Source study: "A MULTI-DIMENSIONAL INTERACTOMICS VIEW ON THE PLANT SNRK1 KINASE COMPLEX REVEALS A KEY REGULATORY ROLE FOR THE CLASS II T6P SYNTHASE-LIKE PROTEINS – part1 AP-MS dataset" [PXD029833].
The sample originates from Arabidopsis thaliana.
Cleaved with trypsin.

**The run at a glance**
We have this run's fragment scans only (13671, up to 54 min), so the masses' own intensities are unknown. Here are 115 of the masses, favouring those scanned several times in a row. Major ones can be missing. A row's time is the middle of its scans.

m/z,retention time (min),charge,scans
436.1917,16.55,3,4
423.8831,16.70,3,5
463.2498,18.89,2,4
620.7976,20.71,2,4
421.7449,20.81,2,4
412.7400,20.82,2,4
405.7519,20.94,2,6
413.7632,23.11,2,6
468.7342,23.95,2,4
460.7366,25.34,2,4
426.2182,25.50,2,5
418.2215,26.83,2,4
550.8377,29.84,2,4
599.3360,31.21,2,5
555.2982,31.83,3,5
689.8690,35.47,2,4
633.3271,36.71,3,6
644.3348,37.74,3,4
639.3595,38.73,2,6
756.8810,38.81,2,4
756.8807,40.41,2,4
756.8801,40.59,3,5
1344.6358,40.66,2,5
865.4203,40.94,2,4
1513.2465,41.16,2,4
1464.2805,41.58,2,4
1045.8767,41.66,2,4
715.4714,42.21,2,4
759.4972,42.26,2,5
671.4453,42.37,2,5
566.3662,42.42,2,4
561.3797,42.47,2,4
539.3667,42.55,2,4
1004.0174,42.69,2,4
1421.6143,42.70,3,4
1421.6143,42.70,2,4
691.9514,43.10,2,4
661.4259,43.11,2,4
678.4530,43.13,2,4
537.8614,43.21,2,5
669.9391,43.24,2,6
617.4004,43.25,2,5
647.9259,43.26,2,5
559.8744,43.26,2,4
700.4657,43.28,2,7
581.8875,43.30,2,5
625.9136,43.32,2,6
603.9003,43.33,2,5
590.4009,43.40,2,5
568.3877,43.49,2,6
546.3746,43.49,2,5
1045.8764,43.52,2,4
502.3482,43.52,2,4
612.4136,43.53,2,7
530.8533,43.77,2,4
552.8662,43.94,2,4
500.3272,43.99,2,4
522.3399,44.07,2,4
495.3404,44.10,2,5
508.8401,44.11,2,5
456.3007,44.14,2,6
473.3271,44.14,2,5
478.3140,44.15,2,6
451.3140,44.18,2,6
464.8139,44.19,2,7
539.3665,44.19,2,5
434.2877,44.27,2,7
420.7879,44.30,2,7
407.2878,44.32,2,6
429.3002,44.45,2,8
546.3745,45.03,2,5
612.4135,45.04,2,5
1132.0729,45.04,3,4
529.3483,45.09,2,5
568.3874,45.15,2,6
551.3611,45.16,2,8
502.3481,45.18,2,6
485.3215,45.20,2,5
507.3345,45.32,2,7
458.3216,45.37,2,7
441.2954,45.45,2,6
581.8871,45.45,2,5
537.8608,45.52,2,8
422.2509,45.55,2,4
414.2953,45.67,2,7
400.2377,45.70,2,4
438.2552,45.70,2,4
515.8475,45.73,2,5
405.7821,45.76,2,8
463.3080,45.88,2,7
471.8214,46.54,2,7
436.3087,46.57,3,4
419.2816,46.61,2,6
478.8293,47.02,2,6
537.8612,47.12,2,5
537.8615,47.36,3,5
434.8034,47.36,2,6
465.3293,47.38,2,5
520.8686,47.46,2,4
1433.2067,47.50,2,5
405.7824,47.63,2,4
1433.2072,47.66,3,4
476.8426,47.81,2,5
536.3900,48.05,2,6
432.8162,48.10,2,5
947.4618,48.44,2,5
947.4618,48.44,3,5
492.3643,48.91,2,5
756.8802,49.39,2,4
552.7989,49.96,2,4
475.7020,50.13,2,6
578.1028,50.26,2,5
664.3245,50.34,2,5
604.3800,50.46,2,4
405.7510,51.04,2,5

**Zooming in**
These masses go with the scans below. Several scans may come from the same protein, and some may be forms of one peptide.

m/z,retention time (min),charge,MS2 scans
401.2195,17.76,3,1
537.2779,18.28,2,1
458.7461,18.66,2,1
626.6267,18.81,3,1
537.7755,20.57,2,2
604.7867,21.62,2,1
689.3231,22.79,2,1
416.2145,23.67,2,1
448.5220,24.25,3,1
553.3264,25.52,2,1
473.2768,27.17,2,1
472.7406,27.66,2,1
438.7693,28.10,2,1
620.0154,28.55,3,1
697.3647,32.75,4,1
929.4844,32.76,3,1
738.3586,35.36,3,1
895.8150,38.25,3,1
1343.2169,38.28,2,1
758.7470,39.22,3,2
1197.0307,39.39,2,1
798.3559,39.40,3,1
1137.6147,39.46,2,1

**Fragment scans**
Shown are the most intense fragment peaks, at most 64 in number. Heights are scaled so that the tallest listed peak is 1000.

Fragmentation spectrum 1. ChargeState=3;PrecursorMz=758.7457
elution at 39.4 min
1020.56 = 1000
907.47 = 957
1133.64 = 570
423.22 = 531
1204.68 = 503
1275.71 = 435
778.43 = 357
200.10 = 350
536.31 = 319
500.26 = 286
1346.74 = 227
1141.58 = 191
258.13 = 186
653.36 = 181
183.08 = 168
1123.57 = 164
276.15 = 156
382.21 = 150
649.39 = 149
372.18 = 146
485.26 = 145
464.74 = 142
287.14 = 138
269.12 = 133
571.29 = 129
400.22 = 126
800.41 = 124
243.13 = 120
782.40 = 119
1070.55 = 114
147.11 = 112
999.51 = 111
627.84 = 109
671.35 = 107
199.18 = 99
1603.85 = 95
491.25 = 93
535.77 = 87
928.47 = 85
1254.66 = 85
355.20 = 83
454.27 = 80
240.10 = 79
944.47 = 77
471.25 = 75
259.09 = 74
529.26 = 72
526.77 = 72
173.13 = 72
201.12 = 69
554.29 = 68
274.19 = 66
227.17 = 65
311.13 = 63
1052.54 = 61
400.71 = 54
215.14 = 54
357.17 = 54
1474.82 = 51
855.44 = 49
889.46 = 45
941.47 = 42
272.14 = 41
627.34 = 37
Assignment: AQSIATVEQAAALIEELLFEK, high, 99%
Protein: Acyl carrier protein 2, chloroplastic (ACP2, P25701)
Identified fragments:
- y(1), 147.11
- int(SI-CO), 173.13
- b(2)-NH3, 183.08
- int(LI-CO), 199.18
- b(2), 200.10
- int(SI), 201.12
- int(IE-CO), 215.14
- int(LI), 227.17
- int(IE), 243.13
- int(EE), 259.09
- b(3)-H2O, 269.12
- y(2), 276.15
- b(3), 287.14
- int(VEQ), 357.17
- int(IEE), 372.18
- b(4)-H2O, 382.21
- b(4), 400.22
- y(3), 423.22
- b(5), 471.25
- int(LIEE), 485.26
- y(4), 536.31
- b(6)-H2O, 554.29
- y(5), 649.39
- b(7)-H2O, 653.36
- y(6), 778.43
- b(8)-H2O, 782.40
- b(8), 800.41
- y(7)-H2O, 889.46
- y(7), 907.47
- b(9), 928.47
- b(10), 999.51
- y(8), 1020.56
- b(11)-H2O, 1052.54
- b(11), 1070.55
- b(12)-H2O, 1123.57
- y(9), 1133.64
- b(12), 1141.58
- y(10), 1204.68
- b(13), 1254.66
- y(11), 1275.71
- y(12), 1346.74
- y(13), 1474.82
- y(14), 1603.85

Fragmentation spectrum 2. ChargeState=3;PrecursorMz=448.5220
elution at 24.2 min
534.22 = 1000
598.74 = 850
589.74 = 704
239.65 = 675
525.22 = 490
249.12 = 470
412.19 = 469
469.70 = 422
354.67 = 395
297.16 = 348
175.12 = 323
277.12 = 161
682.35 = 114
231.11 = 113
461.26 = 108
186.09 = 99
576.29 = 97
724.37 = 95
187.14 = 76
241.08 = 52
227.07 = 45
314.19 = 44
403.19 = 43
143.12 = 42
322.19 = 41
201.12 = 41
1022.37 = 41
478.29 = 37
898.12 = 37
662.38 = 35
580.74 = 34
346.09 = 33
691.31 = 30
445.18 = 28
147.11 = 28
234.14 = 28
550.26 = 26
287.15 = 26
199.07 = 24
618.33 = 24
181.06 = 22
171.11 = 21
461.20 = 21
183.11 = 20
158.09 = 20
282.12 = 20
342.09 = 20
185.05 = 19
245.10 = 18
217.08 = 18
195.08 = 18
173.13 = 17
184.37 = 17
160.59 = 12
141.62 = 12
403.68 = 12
Assignment: FEEDDDDFRR, high, 99%
Protein: Flowering time control protein FCA (C24_LOCUS18204, A0A5S9XUY3)
Identified fragments:
- y(1)-NH3, 158.09
- y(1), 175.12
- y(3) 2+, 239.65
- a(2), 249.12
- b(2), 277.12
- y(4) 2+, 297.16
- y(2)-NH3, 314.19
- int(DDD), 346.09
- y(5) 2+, 354.67
- y(6)-H2O 2+, 403.19
- y(6)-NH3 2+, 403.68
- y(6) 2+, 412.19
- y(3)-NH3, 461.26
- y(7) 2+, 469.70
- y(3), 478.29
- y(8)-H2O 2+, 525.22
- y(8) 2+, 534.22
- y(4)-NH3, 576.29
- y(9)-H2O 2+, 589.74
- y(9) 2+, 598.74
- y(5)-NH3, 691.31

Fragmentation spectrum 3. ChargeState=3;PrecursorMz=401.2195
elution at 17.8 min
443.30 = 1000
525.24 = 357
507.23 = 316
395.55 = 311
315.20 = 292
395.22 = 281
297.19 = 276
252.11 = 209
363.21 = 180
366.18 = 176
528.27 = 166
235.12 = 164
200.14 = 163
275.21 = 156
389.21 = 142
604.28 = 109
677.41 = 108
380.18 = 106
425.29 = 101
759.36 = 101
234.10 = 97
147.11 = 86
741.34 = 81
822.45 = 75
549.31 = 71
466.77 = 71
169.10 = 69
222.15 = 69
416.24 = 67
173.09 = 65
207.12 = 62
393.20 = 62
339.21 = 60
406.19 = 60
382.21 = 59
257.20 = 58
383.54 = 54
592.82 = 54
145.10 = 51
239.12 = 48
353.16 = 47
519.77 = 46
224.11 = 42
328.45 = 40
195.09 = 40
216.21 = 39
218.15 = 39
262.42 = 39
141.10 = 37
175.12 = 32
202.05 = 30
Assignment: GGHTATPHPAKK, high, 99%
Protein: Histone deacetylase HDT2 (HDT2, Q56WH4)
Identified fragments:
- int(PA-CO), 141.10
- int(TA-CO), 145.10
- y(1), 147.11
- int(PA), 169.10
- int(TA), 173.09
- int(GH), 195.09
- int(AK), 200.14
- int(PH-CO), 207.12
- y(4) 2+, 222.15
- a(3), 224.11
- b(3)-H2O, 234.10
- int(PH), 235.12
- int(HT), 239.12
- b(3), 252.11
- y(2)-H2O, 257.20
- y(2), 275.21
- int(PAK), 297.19
- y(6) 2+, 339.21
- b(4), 353.16
- y(10) 3+, 363.21
- b(8) 2+, 380.18
- precursor-H2O 3+, 395.22
- precursor-H2O 3+ iso1, 395.55
- b(5)-H2O, 406.19
- y(8)-H2O 2+, 416.24
- y(4)-H2O, 425.29
- y(4), 443.30
- y(9)-H2O 2+, 466.77
- b(6)-H2O, 507.23
- b(6), 525.24
- b(11) 2+, 528.27
- b(7)-H2O, 604.28
- y(6), 677.41
- b(8)-H2O, 741.34
- b(8), 759.36

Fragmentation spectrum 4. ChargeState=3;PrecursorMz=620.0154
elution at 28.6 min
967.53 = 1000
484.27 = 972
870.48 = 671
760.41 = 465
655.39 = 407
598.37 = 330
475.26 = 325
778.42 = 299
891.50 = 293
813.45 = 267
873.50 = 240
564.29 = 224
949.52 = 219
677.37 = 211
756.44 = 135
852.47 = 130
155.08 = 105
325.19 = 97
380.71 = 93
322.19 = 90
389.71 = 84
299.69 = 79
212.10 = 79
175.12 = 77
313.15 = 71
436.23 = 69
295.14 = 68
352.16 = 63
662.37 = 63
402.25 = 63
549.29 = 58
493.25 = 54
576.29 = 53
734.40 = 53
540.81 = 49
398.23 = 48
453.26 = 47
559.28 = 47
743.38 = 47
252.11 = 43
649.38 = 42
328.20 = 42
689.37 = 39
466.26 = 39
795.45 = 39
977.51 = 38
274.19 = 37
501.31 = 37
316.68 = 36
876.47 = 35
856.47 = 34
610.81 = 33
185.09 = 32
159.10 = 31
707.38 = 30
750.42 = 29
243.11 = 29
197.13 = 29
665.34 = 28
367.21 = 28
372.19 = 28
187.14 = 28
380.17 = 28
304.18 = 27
Assignment: ALHNQITLPGGTGPVQVR, high, 99%
Protein: Flowering time control protein FCA (C24_LOCUS18204, A0A5S9XUY3)
Identified fragments:
- int(PG), 155.08
- y(1), 175.12
- int(PV), 197.13
- int(PGG), 212.10
- int(NQ), 243.11
- int(HN), 252.11
- y(2), 274.19
- y(5) 2+, 299.69
- b(3)-H2O, 304.18
- int(PGGT), 313.15
- b(3), 322.19
- y(6) 2+, 328.20
- int(HNQ), 380.17
- b(7)-H2O 2+, 380.71
- b(7) 2+, 389.71
- y(8)-H2O 2+, 398.23
- y(3), 402.25
- b(4), 436.23
- y(10)-H2O 2+, 475.26
- y(10) 2+, 484.27
- int(LHNQ), 493.25
- y(4), 501.31
- y(11) 2+, 540.81
- b(5), 564.29
- y(5), 598.37
- a(6), 649.38
- y(6), 655.39
- b(6), 677.37
- a(7), 750.42
- y(7), 756.44
- b(7)-H2O, 760.41
- b(7), 778.42
- y(8)-H2O, 795.45
- y(8), 813.45
- y(9)-H2O, 852.47
- y(9), 870.48
- b(8)-H2O, 873.50
- b(8), 891.50
- y(10)-H2O, 949.52
- y(10), 967.53

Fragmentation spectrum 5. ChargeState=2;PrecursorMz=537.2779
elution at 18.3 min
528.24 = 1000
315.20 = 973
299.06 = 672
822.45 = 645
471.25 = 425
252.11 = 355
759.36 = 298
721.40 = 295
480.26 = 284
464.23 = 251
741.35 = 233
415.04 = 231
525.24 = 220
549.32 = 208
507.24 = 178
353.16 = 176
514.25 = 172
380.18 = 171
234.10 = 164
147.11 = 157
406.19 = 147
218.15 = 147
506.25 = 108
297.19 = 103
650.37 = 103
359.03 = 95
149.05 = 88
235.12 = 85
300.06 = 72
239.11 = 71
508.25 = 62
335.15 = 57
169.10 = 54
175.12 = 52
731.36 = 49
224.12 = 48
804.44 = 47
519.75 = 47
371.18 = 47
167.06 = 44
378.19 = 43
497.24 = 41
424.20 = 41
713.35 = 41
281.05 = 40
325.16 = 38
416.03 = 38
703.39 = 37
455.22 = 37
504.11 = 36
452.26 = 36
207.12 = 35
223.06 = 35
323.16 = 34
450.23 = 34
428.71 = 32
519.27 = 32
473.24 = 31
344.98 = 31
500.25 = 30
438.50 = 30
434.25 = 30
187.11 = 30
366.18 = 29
Against scan 3, this peptide measures about 128.10 Da lighter. Recurring here: scan 3's b(3), b(4), b(6), b(8), b(8) 2+ and y(1). Shifted by that mass, divided by the ion's charge: that scan's b(11) 2+ to 464.23 (b(10) 2+ here), y(4) to 315.20 (y(3) here), y(6) to 549.32 (y(5) here).
Assignment: GGHTATPHPAK, high, 99%
Protein: Histone deacetylase HDT2 (HDT2, Q56WH4)
Identified fragments:
- y(1), 147.11
- int(PA), 169.10
- int(PH-CO), 207.12
- y(2), 218.15
- a(3), 224.12
- b(3)-H2O, 234.10
- int(PH), 235.12
- b(3), 252.11
- y(3)-H2O, 297.19
- y(3), 315.20
- a(4), 325.16
- b(4)-H2O, 335.15
- b(4), 353.16
- b(8)-H2O 2+, 371.18
- b(8) 2+, 380.18
- b(5)-H2O, 406.19
- b(5), 424.20
- b(9) 2+, 428.71
- y(4)-H2O, 434.25
- y(4), 452.26
- b(10)-H2O 2+, 455.22
- b(10) 2+, 464.23
- y(9)-H2O 2+, 471.25
- y(9) 2+, 480.26
- y(10)-NH3 2+, 500.25
- b(6)-H2O, 507.24
- b(6), 525.24
- y(5), 549.32
- y(6), 650.37
- y(7)-H2O, 703.39
- y(7), 721.40
- a(8), 731.36
- b(8)-H2O, 741.35
- b(8), 759.36
- y(8)-H2O, 804.44
- y(8), 822.45

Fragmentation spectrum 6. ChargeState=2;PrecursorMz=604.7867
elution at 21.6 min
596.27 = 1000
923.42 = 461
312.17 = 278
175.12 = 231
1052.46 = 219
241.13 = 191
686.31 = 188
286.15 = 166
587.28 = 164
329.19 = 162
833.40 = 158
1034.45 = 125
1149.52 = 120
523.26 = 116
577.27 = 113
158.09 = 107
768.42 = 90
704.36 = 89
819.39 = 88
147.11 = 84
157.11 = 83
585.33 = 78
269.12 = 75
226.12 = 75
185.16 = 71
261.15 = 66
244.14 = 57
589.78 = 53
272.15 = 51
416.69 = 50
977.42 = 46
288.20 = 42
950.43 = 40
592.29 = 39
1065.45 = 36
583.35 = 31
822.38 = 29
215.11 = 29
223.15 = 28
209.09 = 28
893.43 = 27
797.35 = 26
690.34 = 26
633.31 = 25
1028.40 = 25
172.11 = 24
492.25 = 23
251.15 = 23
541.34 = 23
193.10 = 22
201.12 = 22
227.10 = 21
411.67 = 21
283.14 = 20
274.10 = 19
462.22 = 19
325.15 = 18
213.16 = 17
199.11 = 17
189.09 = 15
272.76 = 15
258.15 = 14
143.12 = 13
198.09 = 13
Assignment: REPSSEFSGGR, high, 98%
Protein: Translation initiation factor IF3-1, mitochondrial (IF3-1, Q6NLP2)
Identified fragments:
- y(1)-H2O, 157.11
- y(1)-NH3, 158.09
- y(1), 175.12
- y(2)-NH3, 215.11
- b(2)-NH3, 269.12
- b(2), 286.15
- y(9) 2+, 462.22
- y(5), 523.26
- precursor-NH3 2+, 596.27
- b(6), 686.31
- y(9), 923.42
- b(9), 977.42
- b(10), 1034.45
- y(10), 1052.46

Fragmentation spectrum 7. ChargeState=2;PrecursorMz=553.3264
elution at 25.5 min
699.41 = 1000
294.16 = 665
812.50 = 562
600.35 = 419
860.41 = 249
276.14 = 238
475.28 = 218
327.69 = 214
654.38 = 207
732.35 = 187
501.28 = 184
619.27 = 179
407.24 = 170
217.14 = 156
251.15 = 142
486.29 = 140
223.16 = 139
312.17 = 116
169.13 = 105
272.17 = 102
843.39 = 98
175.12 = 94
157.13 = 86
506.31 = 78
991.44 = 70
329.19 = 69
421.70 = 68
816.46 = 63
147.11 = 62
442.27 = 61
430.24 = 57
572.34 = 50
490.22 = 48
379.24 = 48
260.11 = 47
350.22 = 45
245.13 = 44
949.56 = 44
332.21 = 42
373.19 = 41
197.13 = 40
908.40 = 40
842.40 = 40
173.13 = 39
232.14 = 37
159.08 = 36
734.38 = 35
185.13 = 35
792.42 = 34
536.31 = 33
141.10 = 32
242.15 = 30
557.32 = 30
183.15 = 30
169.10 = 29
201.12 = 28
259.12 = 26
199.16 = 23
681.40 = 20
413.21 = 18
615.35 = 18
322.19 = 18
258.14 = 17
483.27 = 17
Assignment: GVHIVVATPGR, high, 99%
Protein: DEAD-box ATP-dependent RNA helicase 35 (RH35, Q9LU46) (or a close relative)
Identified fragments:
- y(1), 175.12
- int(HI-CO), 223.16
- y(2), 232.14
- int(HI), 251.15
- b(3)-H2O, 276.14
- b(3), 294.16
- y(3)-NH3, 312.17
- y(3), 329.19
- int(VHI), 350.22
- a(4), 379.24
- b(4), 407.24
- y(4)-NH3, 413.21
- y(4), 430.24
- y(9) 2+, 475.28
- y(5)-H2O, 483.27
- y(5), 501.28
- b(5), 506.31
- y(6), 600.35
- y(7), 699.41
- y(8), 812.50
- y(9), 949.56

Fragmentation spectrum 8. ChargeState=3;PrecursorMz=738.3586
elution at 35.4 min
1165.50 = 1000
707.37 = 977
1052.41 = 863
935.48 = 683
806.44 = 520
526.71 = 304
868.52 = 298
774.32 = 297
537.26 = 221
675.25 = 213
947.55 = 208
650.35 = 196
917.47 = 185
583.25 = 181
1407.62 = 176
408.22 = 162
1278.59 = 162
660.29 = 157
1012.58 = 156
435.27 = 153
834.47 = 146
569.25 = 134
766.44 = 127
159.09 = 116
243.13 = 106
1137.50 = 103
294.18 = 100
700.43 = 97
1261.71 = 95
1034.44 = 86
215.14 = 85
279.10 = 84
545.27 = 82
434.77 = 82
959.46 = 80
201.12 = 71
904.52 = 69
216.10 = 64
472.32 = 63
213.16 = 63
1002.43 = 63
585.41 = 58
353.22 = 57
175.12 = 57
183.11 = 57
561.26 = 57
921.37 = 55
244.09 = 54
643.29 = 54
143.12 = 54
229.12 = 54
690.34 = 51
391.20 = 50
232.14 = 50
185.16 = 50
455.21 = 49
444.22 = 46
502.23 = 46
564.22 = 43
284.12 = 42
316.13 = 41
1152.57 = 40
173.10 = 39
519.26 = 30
Assignment: MYDHQVYDLIEVGIENFK, high, 99%
Protein: Ribosome production factor 2 homolog (At3g23620, Q9LUG5)
Identified fragments:
- int(DL-CO), 201.12
- int(IE-CO), 215.14
- int(EN-CO), 216.10
- int(DL), 229.12
- int(IE), 243.13
- int(EN), 244.09
- int(YD), 279.10
- y(2), 294.18
- y(3)-NH3, 391.20
- y(3), 408.22
- y(4)-H2O, 519.26
- b(8) 2+, 526.71
- y(4), 537.26
- b(9) 2+, 583.25
- y(5), 650.35
- b(5), 675.25
- y(6)-NH3, 690.34
- y(6), 707.37
- b(6), 774.32
- y(7), 806.44
- y(8)-H2O, 917.47
- y(8), 935.48
- b(8), 1052.41
- a(9), 1137.50
- b(9), 1165.50
- b(10), 1278.59
- b(11), 1407.62

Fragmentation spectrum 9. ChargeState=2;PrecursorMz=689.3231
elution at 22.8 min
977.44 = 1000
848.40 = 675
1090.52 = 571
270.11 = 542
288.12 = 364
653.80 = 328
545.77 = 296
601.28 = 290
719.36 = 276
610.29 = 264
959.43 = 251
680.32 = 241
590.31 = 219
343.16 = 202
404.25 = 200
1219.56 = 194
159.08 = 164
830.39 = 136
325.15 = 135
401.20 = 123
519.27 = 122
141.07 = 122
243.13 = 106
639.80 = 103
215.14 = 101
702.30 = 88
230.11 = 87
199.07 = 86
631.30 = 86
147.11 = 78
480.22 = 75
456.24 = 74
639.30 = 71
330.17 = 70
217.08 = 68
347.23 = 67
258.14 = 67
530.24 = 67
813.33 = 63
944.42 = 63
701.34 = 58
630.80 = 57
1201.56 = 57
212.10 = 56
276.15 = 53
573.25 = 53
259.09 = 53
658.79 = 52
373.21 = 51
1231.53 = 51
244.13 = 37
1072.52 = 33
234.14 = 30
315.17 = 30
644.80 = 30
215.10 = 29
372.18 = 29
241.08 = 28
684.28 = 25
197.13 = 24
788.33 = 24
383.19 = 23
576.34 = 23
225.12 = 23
Assignment: ASELEEEADKEK, high, 99%
Protein: DEAD-box ATP-dependent RNA helicase 35 (RH35, Q9LU46)
Identified fragments:
- b(2)-H2O, 141.07
- y(1), 147.11
- b(2), 159.08
- int(SE-H2O), 199.07
- int(EL-CO), 215.14
- int(SE), 217.08
- int(EL-H2O), 225.12
- int(EE-H2O), 241.08
- int(EL), 243.13
- int(DK), 244.13
- y(2)-H2O, 258.14
- int(EE), 259.09
- b(3)-H2O, 270.11
- y(2), 276.15
- b(3), 288.12
- int(ADK), 315.17
- int(SEL), 330.17
- int(ELE), 372.18
- a(4), 373.21
- b(4)-H2O, 383.19
- b(4), 401.20
- y(3), 404.25
- y(8)-H2O 2+, 480.22
- y(4), 519.27
- b(5), 530.24
- y(9) 2+, 545.77
- y(5), 590.31
- y(10)-H2O 2+, 601.28
- y(10) 2+, 610.29
- y(11)-H2O 2+, 644.80
- y(11) 2+, 653.80
- precursor-H2O 2+, 680.32
- y(6)-H2O, 701.34
- y(6), 719.36
- b(7), 788.33
- y(7)-H2O, 830.39
- y(7), 848.40
- y(8)-H2O, 959.43
- y(8), 977.44
- y(9)-H2O, 1072.52
- y(9), 1090.52
- y(10)-H2O, 1201.56
- y(10), 1219.56
- b(11), 1231.53

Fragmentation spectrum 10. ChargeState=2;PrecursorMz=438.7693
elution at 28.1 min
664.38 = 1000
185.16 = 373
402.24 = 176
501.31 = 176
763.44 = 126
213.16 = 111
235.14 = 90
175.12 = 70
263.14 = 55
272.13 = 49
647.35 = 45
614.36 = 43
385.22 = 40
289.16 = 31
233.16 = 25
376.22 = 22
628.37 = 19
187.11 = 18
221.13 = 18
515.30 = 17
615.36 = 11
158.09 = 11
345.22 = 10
Assignment: LVYVLNR, high, 99%
Protein: Spliceosome-associated protein 130 A (SAP130A, P0DKL4)
Identified fragments:
- y(1)-NH3, 158.09
- y(1), 175.12
- a(2), 185.16
- b(2), 213.16
- int(VY-CO), 235.14
- int(VY), 263.14
- y(2)-NH3, 272.13
- y(2), 289.16
- b(3), 376.22
- y(3)-NH3, 385.22
- y(3), 402.24
- y(4), 501.31
- y(5)-NH3, 647.35
- y(5), 664.38
- y(6), 763.44

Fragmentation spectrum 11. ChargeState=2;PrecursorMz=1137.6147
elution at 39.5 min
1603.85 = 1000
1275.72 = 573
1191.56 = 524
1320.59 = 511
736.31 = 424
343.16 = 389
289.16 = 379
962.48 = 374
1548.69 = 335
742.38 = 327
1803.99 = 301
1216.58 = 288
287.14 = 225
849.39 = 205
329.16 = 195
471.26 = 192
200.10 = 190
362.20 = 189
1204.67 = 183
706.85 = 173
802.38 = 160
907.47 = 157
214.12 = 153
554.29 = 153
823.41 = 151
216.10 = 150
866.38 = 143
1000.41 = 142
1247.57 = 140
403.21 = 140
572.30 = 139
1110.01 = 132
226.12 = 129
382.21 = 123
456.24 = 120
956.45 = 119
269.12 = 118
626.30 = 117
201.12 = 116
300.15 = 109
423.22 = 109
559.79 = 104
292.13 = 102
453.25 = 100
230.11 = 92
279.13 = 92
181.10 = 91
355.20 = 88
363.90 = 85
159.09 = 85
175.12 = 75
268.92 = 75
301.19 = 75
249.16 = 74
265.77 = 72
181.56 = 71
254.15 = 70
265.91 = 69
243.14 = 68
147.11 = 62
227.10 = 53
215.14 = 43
The same neutral mass as scan 1, in a different charge state and at about the same time. Recurring here: that scan's b(3), b(5), y(1), y(3), y(7), y(10), y(11) and y(14).
Assignment: AQSIATVEQAAALIEELLFEK, high, 99%
Protein: Acyl carrier protein 2, chloroplastic (ACP2, P25701)
Identified fragments:
- y(1), 147.11
- b(2), 200.10
- int(AAA), 214.12
- b(3)-H2O, 269.12
- b(3), 287.14
- b(4)-H2O, 382.21
- y(3), 423.22
- b(5)-H2O, 453.25
- b(5), 471.26
- b(6)-H2O, 554.29
- b(6), 572.30
- y(7), 907.47
- y(10), 1204.67
- y(11), 1275.72
- y(14), 1603.85
- y(16), 1803.99

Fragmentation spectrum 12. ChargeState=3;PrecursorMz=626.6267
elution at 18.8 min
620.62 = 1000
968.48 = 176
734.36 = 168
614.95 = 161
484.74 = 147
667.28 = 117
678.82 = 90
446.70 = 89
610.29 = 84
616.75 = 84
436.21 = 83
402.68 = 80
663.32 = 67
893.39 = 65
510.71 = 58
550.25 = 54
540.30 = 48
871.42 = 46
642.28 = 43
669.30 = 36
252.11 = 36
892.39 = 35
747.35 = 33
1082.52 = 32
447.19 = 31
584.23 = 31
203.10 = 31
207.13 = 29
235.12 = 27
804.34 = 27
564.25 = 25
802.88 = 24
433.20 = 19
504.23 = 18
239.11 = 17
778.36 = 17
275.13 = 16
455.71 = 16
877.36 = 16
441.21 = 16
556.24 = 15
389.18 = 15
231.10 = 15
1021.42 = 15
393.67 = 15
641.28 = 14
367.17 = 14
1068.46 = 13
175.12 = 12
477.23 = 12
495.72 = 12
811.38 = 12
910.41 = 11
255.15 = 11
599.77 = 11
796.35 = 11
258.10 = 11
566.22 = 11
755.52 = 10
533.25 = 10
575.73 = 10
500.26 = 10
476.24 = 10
Assignment: QQQHHHNPHAYNNPR, high, 99%
Protein: UBP1-associated protein 2A (UBA2A, Q9LES2)
Identified fragments:
- y(1), 175.12
- int(PH-CO), 207.13
- int(PH), 235.12
- b(2)-H2O, 239.11
- int(HN), 252.11
- y(2)-NH3, 255.15
- int(HH), 275.13
- b(3)-H2O, 367.17
- y(7) 2+, 436.21
- b(7)-H2O 2+, 446.70
- b(7)-NH3 2+, 447.19
- b(7) 2+, 455.71
- y(8) 2+, 484.74
- b(8)-NH3 2+, 495.72
- y(4), 500.26
- b(8) 2+, 504.23
- y(9)-NH3 2+, 533.25
- b(9)-NH3 2+, 564.25
- b(10)-NH3 2+, 599.77
- y(10) 2+, 610.29
- precursor-H2O 3+, 620.62
- b(5)-H2O, 641.28
- b(5)-NH3, 642.28
- y(5), 663.32
- y(11) 2+, 678.82
- y(6), 734.36
- y(12) 2+, 747.35
- b(6)-H2O, 778.36
- b(6), 796.35
- y(13)-NH3 2+, 802.88
- y(13) 2+, 811.38
- y(7), 871.42
- b(7)-H2O, 892.39
- b(7)-NH3, 893.39
- b(7), 910.41
- y(8), 968.48
- y(9), 1082.52

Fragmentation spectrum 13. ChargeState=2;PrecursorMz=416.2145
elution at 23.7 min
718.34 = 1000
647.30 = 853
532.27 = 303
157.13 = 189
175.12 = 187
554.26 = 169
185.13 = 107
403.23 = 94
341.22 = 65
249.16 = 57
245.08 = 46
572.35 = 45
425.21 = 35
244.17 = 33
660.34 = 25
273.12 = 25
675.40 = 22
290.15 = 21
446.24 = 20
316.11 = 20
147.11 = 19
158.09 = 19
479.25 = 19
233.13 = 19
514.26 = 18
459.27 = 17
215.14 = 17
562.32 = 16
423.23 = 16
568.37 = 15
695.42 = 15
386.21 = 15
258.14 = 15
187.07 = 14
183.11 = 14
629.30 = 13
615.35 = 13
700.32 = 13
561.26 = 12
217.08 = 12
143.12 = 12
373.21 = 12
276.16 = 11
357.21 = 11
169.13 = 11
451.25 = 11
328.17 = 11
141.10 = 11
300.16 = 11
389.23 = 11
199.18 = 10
Assignment: IADELDR, high, 99%
Protein: Spliceosome-associated protein 130 A (SAP130A, P0DKL4)
Identified fragments:
- a(2), 157.13
- y(1)-NH3, 158.09
- y(1), 175.12
- b(2), 185.13
- int(AD), 187.07
- int(DE-CO), 217.08
- int(DE), 245.08
- y(2)-NH3, 273.12
- y(2), 290.15
- b(3), 300.16
- int(ADE), 316.11
- y(3)-NH3, 386.21
- y(3), 403.23
- y(4)-H2O, 514.26
- y(4), 532.27
- y(5), 647.30
- y(6)-H2O, 700.32
- y(6), 718.34

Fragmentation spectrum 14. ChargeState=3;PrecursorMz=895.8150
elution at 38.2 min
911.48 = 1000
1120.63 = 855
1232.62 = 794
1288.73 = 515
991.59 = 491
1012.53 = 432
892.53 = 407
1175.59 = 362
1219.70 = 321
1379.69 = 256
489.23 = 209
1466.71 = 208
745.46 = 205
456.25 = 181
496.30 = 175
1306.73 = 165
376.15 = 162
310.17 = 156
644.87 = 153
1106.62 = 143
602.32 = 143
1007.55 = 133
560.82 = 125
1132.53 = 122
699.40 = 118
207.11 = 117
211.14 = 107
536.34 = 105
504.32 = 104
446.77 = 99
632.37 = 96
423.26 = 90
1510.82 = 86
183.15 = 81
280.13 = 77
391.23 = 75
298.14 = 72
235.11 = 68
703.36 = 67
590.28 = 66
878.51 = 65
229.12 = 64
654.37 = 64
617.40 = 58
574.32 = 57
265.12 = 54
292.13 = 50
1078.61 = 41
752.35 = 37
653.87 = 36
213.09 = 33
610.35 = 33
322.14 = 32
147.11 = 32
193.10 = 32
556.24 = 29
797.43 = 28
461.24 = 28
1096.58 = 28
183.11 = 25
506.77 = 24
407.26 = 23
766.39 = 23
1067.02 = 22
Assignment: LPPPVLQFVEVSFGYTPDYLIYK, fairly high, 90%; else PLPPVLQFVEVSFGYTPDYLIYK, very low, 5%
The order of two neighbouring residues is in doubt.
Protein: ABC transporter F family member 1 (ABCF1, Q9FJH6)
Identified fragments for the first candidate:
- y(1), 147.11
- a(2), 183.15
- int(SF-CO), 207.11
- b(2), 211.14
- int(PD), 213.09
- int(VE), 229.12
- int(SF), 235.11
- int(YT), 265.12
- int(SFG), 292.13
- y(2), 310.17
- int(GYT), 322.14
- int(PDY), 376.15
- int(PPPV), 391.23
- int(PPVL), 407.26
- y(3), 423.26
- y(7) 2+, 456.25
- int(PDYL), 489.23
- b(5), 504.32
- y(8) 2+, 506.77
- y(4), 536.34
- int(PDYLI), 602.32
- b(6), 617.40
- int(PPPVLQ), 632.37
- y(5), 699.40
- b(7), 745.46
- b(8), 892.53
- y(7), 911.48
- b(9), 991.59
- y(8), 1012.53
- b(10), 1120.63
- y(9), 1175.59
- b(11), 1219.70
- y(10), 1232.62
- b(12)-H2O, 1288.73
- b(12), 1306.73
- y(11), 1379.69
- y(12), 1466.71
- b(14), 1510.82

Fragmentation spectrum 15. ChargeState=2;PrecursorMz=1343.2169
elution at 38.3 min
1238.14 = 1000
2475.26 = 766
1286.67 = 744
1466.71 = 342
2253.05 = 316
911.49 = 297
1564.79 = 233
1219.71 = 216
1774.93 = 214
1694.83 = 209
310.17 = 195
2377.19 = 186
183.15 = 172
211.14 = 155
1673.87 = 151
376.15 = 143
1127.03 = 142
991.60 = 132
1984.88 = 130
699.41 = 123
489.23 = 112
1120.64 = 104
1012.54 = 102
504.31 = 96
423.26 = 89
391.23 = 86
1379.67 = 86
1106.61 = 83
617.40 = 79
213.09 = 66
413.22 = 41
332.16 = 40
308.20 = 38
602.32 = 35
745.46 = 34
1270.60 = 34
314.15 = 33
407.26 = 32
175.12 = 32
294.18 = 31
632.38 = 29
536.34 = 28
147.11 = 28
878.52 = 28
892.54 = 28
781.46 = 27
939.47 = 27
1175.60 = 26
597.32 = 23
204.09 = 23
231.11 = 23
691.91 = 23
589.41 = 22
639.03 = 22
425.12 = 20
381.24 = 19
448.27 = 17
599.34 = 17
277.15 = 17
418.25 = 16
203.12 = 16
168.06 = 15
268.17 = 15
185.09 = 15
Same neutral mass as scan 14, at another charge and at about the same time. Shared peaks include that scan's y(3), y(4), y(5), y(7), y(8), y(9), y(11) and y(12).
Assignment: LPPPVLQFVEVSFGYTPDYLIYK, high, 99%
Protein: ABC transporter F family member 1 (ABCF1, Q9FJH6)
Identified fragments:
- y(1), 147.11
- a(2), 183.15
- int(PD-CO), 185.09
- b(2), 211.14
- int(PD), 213.09
- int(YL), 277.15
- int(PPV), 294.18
- b(3), 308.20
- y(2), 310.17
- int(PDY), 376.15
- int(PPPV), 391.23
- int(PPVL), 407.26
- y(3), 423.26
- int(PDYL), 489.23
- b(5), 504.31
- y(4), 536.34
- int(PDYLI), 602.32
- b(6), 617.40
- int(PPPVLQ), 632.38
- y(5), 699.41
- b(7), 745.46
- b(8), 892.54
- y(7), 911.49
- b(9), 991.60
- y(8), 1012.54
- b(10), 1120.64
- y(9), 1175.60
- b(11), 1219.71
- y(21) 2+, 1238.14
- y(22) 2+, 1286.67
- y(11), 1379.67
- y(12), 1466.71
- b(15), 1673.87
- y(14), 1694.83
- b(16), 1774.93
- y(21), 2475.26

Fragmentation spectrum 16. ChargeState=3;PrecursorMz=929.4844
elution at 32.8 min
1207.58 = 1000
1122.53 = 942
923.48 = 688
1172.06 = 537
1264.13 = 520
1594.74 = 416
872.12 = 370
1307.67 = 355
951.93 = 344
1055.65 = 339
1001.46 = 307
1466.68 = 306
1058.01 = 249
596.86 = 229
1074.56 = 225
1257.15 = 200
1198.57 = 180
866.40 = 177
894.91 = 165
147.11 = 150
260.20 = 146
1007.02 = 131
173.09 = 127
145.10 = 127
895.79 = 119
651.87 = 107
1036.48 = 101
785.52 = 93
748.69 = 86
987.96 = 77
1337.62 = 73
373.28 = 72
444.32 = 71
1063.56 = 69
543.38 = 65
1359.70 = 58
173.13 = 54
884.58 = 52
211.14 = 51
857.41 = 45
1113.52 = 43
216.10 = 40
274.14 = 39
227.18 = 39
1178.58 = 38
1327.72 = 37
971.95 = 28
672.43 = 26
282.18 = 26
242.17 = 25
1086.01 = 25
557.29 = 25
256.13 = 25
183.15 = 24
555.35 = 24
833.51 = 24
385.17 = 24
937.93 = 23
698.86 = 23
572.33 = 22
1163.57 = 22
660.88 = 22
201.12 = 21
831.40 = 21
Assignment: TATEEEIRPYFEQHGNVLEVALIK, high, 99%
Protein: Flowering time control protein FCA (C24_LOCUS18204, A0A5S9XUY3)
Identified fragments:
- a(2), 145.10
- y(1), 147.11
- b(2), 173.09
- int(LI), 227.18
- b(3)-H2O, 256.13
- y(2), 260.20
- b(3), 274.14
- y(3), 373.28
- b(4)-H2O, 385.17
- y(4), 444.32
- y(5), 543.38
- y(11) 2+, 596.86
- y(12)-H2O 2+, 651.87
- y(12) 2+, 660.88
- y(6), 672.43
- y(7), 785.52
- b(14) 2+, 866.40
- y(22) 3+, 872.12
- y(8), 884.58
- b(15) 2+, 894.91
- precursor-H2O 3+, 923.48
- b(16) 2+, 951.93
- b(17) 2+, 1001.46
- y(10), 1055.65
- b(18) 2+, 1058.01
- b(19)-H2O 2+, 1113.52
- b(19) 2+, 1122.53
- b(20) 2+, 1172.06
- b(21)-H2O 2+, 1198.57
- b(21) 2+, 1207.58
- y(21) 2+, 1257.15
- b(22) 2+, 1264.13
- y(22) 2+, 1307.67
- b(11), 1337.62
- b(12), 1466.68
- b(13), 1594.74

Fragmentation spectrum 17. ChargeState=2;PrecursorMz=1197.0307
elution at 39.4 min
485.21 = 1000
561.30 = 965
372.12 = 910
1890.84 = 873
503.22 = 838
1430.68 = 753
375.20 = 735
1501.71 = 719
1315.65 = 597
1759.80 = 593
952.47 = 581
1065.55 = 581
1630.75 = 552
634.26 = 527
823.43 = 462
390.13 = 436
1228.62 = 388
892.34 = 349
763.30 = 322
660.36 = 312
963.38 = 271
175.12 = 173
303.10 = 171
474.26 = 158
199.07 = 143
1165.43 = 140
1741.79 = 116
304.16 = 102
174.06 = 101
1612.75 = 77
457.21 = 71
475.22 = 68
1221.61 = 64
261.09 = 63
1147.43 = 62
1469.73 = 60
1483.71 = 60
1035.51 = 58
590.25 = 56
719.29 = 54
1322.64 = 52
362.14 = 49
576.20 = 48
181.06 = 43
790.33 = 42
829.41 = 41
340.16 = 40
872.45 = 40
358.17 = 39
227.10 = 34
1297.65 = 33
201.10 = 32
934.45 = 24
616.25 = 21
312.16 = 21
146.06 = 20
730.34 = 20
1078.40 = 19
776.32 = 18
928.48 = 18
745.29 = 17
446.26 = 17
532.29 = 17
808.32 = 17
Assignment: [Acetyl]-MESIMEEADSYIEYVSVAER, high, 99%
Protein: DEAD-box ATP-dependent RNA helicase 35 (RH35, Q9LU46)
Identified fragments:
- a(1), 146.06
- b(1), 174.06
- y(1), 175.12
- int(ME), 261.09
- b(2), 303.10
- y(2), 304.16
- y(3)-NH3, 358.17
- a(3), 362.14
- b(3)-H2O, 372.12
- y(3), 375.20
- b(3), 390.13
- y(4), 474.26
- b(4)-H2O, 485.21
- b(4), 503.22
- y(5), 561.30
- b(5)-H2O, 616.25
- b(5), 634.26
- y(6), 660.36
- b(6)-H2O, 745.29
- b(6), 763.30
- y(7), 823.43
- b(7), 892.34
- y(8)-H2O, 934.45
- y(8), 952.47
- b(8), 963.38
- y(9), 1065.55
- b(9), 1078.40
- b(10)-H2O, 1147.43
- b(10), 1165.43
- y(10), 1228.62
- y(11), 1315.65
- y(12), 1430.68
- y(13)-H2O, 1483.71
- y(13), 1501.71
- y(14)-H2O, 1612.75
- y(14), 1630.75
- y(15)-H2O, 1741.79
- y(15), 1759.80
- y(16), 1890.84

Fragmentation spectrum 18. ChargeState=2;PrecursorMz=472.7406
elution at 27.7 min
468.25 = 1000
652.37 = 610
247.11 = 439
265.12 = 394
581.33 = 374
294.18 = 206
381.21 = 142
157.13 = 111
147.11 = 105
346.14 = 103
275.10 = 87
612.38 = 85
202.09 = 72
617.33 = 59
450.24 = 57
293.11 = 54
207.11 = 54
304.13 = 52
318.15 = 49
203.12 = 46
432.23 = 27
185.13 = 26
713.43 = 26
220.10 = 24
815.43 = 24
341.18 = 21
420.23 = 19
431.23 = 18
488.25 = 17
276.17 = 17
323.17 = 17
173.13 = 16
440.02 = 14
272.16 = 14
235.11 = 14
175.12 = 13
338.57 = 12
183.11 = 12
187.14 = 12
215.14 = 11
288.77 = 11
Assignment: EYAISSFK, high, 99%
Protein: DEAD-box ATP-dependent RNA helicase 35 (RH35, Q9LU46)
Identified fragments:
- y(1), 147.11
- int(AI-CO), 157.13
- int(AI), 185.13
- int(YA-CO), 207.11
- int(YA), 235.11
- a(2), 265.12
- int(AIS), 272.16
- b(2)-H2O, 275.10
- y(2)-H2O, 276.17
- b(2), 293.11
- y(2), 294.18
- b(3)-H2O, 346.14
- y(3), 381.21
- y(4)-H2O, 450.24
- y(4), 468.25
- y(5), 581.33
- y(6), 652.37
- y(7), 815.43

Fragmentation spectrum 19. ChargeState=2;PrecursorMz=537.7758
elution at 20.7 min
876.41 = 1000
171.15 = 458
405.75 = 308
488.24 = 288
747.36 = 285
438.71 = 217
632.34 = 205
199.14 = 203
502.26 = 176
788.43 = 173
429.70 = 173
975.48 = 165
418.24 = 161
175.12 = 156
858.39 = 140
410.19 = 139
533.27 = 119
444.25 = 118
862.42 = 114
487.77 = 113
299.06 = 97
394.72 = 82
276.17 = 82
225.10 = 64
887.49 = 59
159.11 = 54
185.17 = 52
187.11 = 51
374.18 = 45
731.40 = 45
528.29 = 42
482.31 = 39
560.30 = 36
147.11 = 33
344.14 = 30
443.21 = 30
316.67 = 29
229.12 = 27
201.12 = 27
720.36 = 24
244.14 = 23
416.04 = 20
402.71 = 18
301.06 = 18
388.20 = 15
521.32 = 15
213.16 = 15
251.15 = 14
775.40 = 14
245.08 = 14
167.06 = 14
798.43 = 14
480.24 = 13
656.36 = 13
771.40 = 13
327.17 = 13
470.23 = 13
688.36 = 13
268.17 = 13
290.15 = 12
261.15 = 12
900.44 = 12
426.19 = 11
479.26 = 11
Assignment: VVEDVDKDR, high, 99%
Protein: Cullin-1 (AT9943_LOCUS14653, A0A7G2EVP4) (or a close relative)
Identified fragments:
- a(2), 171.15
- y(1), 175.12
- b(2), 199.14
- int(VE-CO), 201.12
- int(VE), 229.12
- int(ED), 245.08
- y(2), 290.15
- y(5) 2+, 316.67
- int(VED), 344.14
- y(6) 2+, 374.18
- y(3), 418.24
- y(7)-H2O 2+, 429.70
- y(7) 2+, 438.71
- b(4), 443.21
- y(8) 2+, 488.24
- y(4), 533.27
- y(5), 632.34
- y(6), 747.36
- y(7)-H2O, 858.39
- y(7), 876.41
- b(8), 900.44
- y(8), 975.48

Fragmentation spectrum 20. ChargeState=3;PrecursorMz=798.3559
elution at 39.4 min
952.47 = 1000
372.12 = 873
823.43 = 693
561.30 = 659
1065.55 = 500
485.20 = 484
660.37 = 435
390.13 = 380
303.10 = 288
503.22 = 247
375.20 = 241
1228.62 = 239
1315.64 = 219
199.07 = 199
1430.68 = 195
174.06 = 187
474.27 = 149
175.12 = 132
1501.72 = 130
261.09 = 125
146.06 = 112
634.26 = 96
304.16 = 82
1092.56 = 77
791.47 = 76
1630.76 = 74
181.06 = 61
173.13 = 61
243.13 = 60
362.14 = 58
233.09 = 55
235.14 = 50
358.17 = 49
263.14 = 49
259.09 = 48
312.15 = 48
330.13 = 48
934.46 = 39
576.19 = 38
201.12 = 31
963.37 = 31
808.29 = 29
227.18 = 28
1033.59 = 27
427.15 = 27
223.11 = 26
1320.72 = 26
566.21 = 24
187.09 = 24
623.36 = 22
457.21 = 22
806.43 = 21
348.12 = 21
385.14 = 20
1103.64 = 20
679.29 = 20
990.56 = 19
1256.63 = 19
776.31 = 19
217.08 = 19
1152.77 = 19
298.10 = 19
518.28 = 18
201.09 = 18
The same neutral mass as scan 17, in a different charge state and at about the same time. Shared peaks include that scan's y(7), y(8), y(9), y(10), y(11), y(12), y(13) and y(14).
Assignment: [Acetyl]-MESIMEEADSYIEYVSVAER, high, 99%
Protein: DEAD-box ATP-dependent RNA helicase 35 (RH35, Q9LU46)
Identified fragments:
- a(1), 146.06
- int(SI-CO), 173.13
- b(1), 174.06
- y(1), 175.12
- int(ES-H2O), 199.07
- int(EA), 201.09
- int(SI), 201.12
- int(ES), 217.08
- int(ME-CO), 233.09
- int(YV-CO), 235.14
- int(IE), 243.13
- int(EE), 259.09
- int(ME), 261.09
- int(YV), 263.14
- b(2), 303.10
- y(2), 304.16
- int(EEA), 330.13
- y(3)-NH3, 358.17
- a(3), 362.14
- b(3)-H2O, 372.12
- y(3), 375.20
- b(3), 390.13
- y(4), 474.27
- b(4)-H2O, 485.20
- b(4), 503.22
- y(5), 561.30
- b(5), 634.26
- y(6), 660.37
- y(7), 823.43
- y(8)-H2O, 934.46
- y(8), 952.47
- b(8), 963.37
- y(9), 1065.55
- y(10), 1228.62
- y(11), 1315.64
- y(12), 1430.68
- y(13), 1501.72
- y(14), 1630.76

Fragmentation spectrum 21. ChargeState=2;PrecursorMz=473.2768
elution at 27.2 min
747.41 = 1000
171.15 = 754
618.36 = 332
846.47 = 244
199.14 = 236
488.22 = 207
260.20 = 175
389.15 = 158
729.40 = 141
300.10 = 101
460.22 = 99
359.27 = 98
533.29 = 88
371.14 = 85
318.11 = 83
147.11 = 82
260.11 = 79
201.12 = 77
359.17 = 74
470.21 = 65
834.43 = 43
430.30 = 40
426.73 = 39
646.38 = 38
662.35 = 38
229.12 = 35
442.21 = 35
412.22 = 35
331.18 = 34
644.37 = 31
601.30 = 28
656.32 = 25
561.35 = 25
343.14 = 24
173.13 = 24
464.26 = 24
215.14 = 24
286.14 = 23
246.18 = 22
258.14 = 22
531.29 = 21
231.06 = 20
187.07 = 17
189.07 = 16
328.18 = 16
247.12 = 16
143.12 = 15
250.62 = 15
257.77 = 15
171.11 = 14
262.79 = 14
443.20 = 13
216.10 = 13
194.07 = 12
Assignment: VVEGMAVIK, high, 99%
Protein: Peptidyl-prolyl cis-trans isomerase CYP63 (CYP63, Q9LY75)
Identified fragments:
- int(AV-CO), 143.12
- y(1), 147.11
- int(AV), 171.11
- a(2), 171.15
- int(EG), 187.07
- int(GM), 189.07
- b(2), 199.14
- int(VE-CO), 201.12
- int(VE), 229.12
- int(GMA), 260.11
- y(2), 260.20
- int(VEG), 286.14
- int(EGM-H2O), 300.10
- int(EGM), 318.11
- y(3), 359.27
- int(EGMA), 389.15
- y(4), 430.30
- y(5), 561.35
- y(6), 618.36
- y(7)-H2O, 729.40
- y(7), 747.41
- y(8), 846.47

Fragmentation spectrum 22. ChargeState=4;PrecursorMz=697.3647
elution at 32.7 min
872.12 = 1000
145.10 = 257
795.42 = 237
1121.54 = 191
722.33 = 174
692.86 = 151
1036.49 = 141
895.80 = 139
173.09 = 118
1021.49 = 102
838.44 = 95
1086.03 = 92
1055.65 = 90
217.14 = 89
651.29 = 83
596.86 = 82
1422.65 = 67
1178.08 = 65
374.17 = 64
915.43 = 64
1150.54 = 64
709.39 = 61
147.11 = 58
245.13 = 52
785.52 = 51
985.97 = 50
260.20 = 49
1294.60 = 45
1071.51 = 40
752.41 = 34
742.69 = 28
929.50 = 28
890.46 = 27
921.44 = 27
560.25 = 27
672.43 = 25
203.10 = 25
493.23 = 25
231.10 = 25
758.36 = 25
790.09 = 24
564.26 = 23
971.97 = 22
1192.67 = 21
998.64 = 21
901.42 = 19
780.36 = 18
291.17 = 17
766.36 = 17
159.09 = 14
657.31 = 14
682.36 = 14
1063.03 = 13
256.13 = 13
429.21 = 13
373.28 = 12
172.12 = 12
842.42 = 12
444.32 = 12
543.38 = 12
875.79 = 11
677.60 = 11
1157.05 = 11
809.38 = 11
The same neutral mass as scan 16, in a different charge state and at about the same time. Shared peaks include scan 16's y(3), y(4), y(5), y(6), y(7), y(10), y(11) 2+ and y(22) 3+.
Assignment: TATEEEIRPYFEQHGNVLEVALIK, high, 99%
Protein: Flowering time control protein FCA (C24_LOCUS18204, A0A5S9XUY3)
Identified fragments:
- a(2), 145.10
- y(1), 147.11
- b(2), 173.09
- int(TE-CO), 203.10
- int(TE), 231.10
- b(3)-H2O, 256.13
- y(2), 260.20
- y(3), 373.28
- y(4), 444.32
- y(5), 543.38
- y(11) 2+, 596.86
- y(6), 672.43
- precursor-H2O 4+, 692.86
- y(18) 3+, 709.39
- y(19) 3+, 752.41
- y(7), 785.52
- y(20) 3+, 795.42
- y(21) 3+, 838.44
- y(22) 3+, 872.12
- y(23) 3+, 895.80
- y(9), 998.64
- y(10), 1055.65
Likely co-fragmented peptide: MLEWLASASDGSK, 2+, precursor 697.84. Ions: b(2) 245.13, y(3) 291.17, b(3) 374.17, y(5) 493.23, b(4) 560.25, y(6) 564.26, y(7) 651.29, y(8) 722.33, y(10) 1021.49, y(11) 1150.54

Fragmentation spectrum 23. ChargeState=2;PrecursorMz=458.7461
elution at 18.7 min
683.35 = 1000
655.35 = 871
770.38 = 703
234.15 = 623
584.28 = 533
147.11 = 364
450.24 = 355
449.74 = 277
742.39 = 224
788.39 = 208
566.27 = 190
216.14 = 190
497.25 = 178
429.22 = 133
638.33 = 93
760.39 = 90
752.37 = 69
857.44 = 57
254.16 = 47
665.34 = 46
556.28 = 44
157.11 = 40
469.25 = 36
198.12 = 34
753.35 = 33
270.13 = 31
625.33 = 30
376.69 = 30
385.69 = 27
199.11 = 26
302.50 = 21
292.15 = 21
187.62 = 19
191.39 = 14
Assignment: RPNESVSK, high, 99%
Protein: Histone deacetylase HDT2 (HDT2, Q56WH4)
Identified fragments:
- y(1), 147.11
- y(2)-H2O, 216.14
- y(2), 234.15
- b(2), 254.16
- b(7)-H2O 2+, 376.69
- b(7) 2+, 385.69
- precursor-H2O 2+, 449.74
- precursor-NH3 2+, 450.24
- a(4), 469.25
- b(4), 497.25
- a(5), 556.28
- b(5)-H2O, 566.27
- b(5), 584.28
- a(6), 655.35
- b(6)-H2O, 665.34
- b(6), 683.35
- a(7), 742.39
- b(7)-H2O, 752.37
- b(7)-NH3, 753.35
- y(7), 760.39
- b(7), 770.38

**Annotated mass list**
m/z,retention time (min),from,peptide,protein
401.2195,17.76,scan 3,GGHTATPHPAKK,HDT2
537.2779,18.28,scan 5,GGHTATPHPAK,HDT2
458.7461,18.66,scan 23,RPNESVSK,HDT2
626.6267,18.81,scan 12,QQQHHHNPHAYNNPR,UBA2A
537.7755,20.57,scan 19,VVEDVDKDR,Cullin-1 (A0A7G2EVP4) (or a close relative)
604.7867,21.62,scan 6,REPSSEFSGGR,IF3-1
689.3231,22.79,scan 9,ASELEEEADKEK,RH35
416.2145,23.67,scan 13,IADELDR,SAP130A
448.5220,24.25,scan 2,FEEDDDDFRR,Flowering time control protein FCA (A0A5S9XUY3)
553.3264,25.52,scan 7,GVHIVVATPGR,RH35 (or a close relative)
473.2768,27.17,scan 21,VVEGMAVIK,CYP63
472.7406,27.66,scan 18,EYAISSFK,RH35
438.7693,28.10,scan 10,LVYVLNR,SAP130A
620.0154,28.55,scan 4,ALHNQITLPGGTGPVQVR,Flowering time control protein FCA (A0A5S9XUY3)
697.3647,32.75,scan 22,TATEEEIRPYFEQHGNVLEVALIK,Flowering time control protein FCA (A0A5S9XUY3)
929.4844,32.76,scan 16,TATEEEIRPYFEQHGNVLEVALIK,Flowering time control protein FCA (A0A5S9XUY3)
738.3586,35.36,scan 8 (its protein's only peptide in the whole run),MYDHQVYDLIEVGIENFK,At3g23620 (rests on one peptide)
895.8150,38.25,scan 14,LPPPVLQFVEVSFGYTPDYLIYK,ABCF1
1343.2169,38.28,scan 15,LPPPVLQFVEVSFGYTPDYLIYK,ABCF1
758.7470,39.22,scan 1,AQSIATVEQAAALIEELLFEK,ACP2
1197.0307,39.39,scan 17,[Acetyl]-MESIMEEADSYIEYVSVAER,RH35
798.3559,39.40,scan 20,[Acetyl]-MESIMEEADSYIEYVSVAER,RH35
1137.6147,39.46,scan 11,AQSIATVEQAAALIEELLFEK,ACP2

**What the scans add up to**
- Scans 2, 4, 16 and 22: 3 peptides of Flowering time control protein FCA (C24_LOCUS18204, A0A5S9XUY3). These scans cover residues 71-80, 256-279 and 306-323 of its 873 residues.
- Scans 3, 5 and 23: 3 peptides of Histone deacetylase HDT2 (HDT2, Q56WH4). These scans cover residues 210-217 and 244-255 of its 306 residues.
- Scans 7, 9, 17, 18 and 20: 4 peptides of DEAD-box ATP-dependent RNA helicase 35 (RH35, Q9LU46). These scans cover residues 1-20, 35-46, 278-288 and 437-444 of its 591 residues. 1 of the peptides could also come from a close relative.
- Scans 10 and 13: 2 peptides of Spliceosome-associated protein 130 A (SAP130A, P0DKL4). These scans cover residues 139-145 and 1191-1197 of its 1214 residues.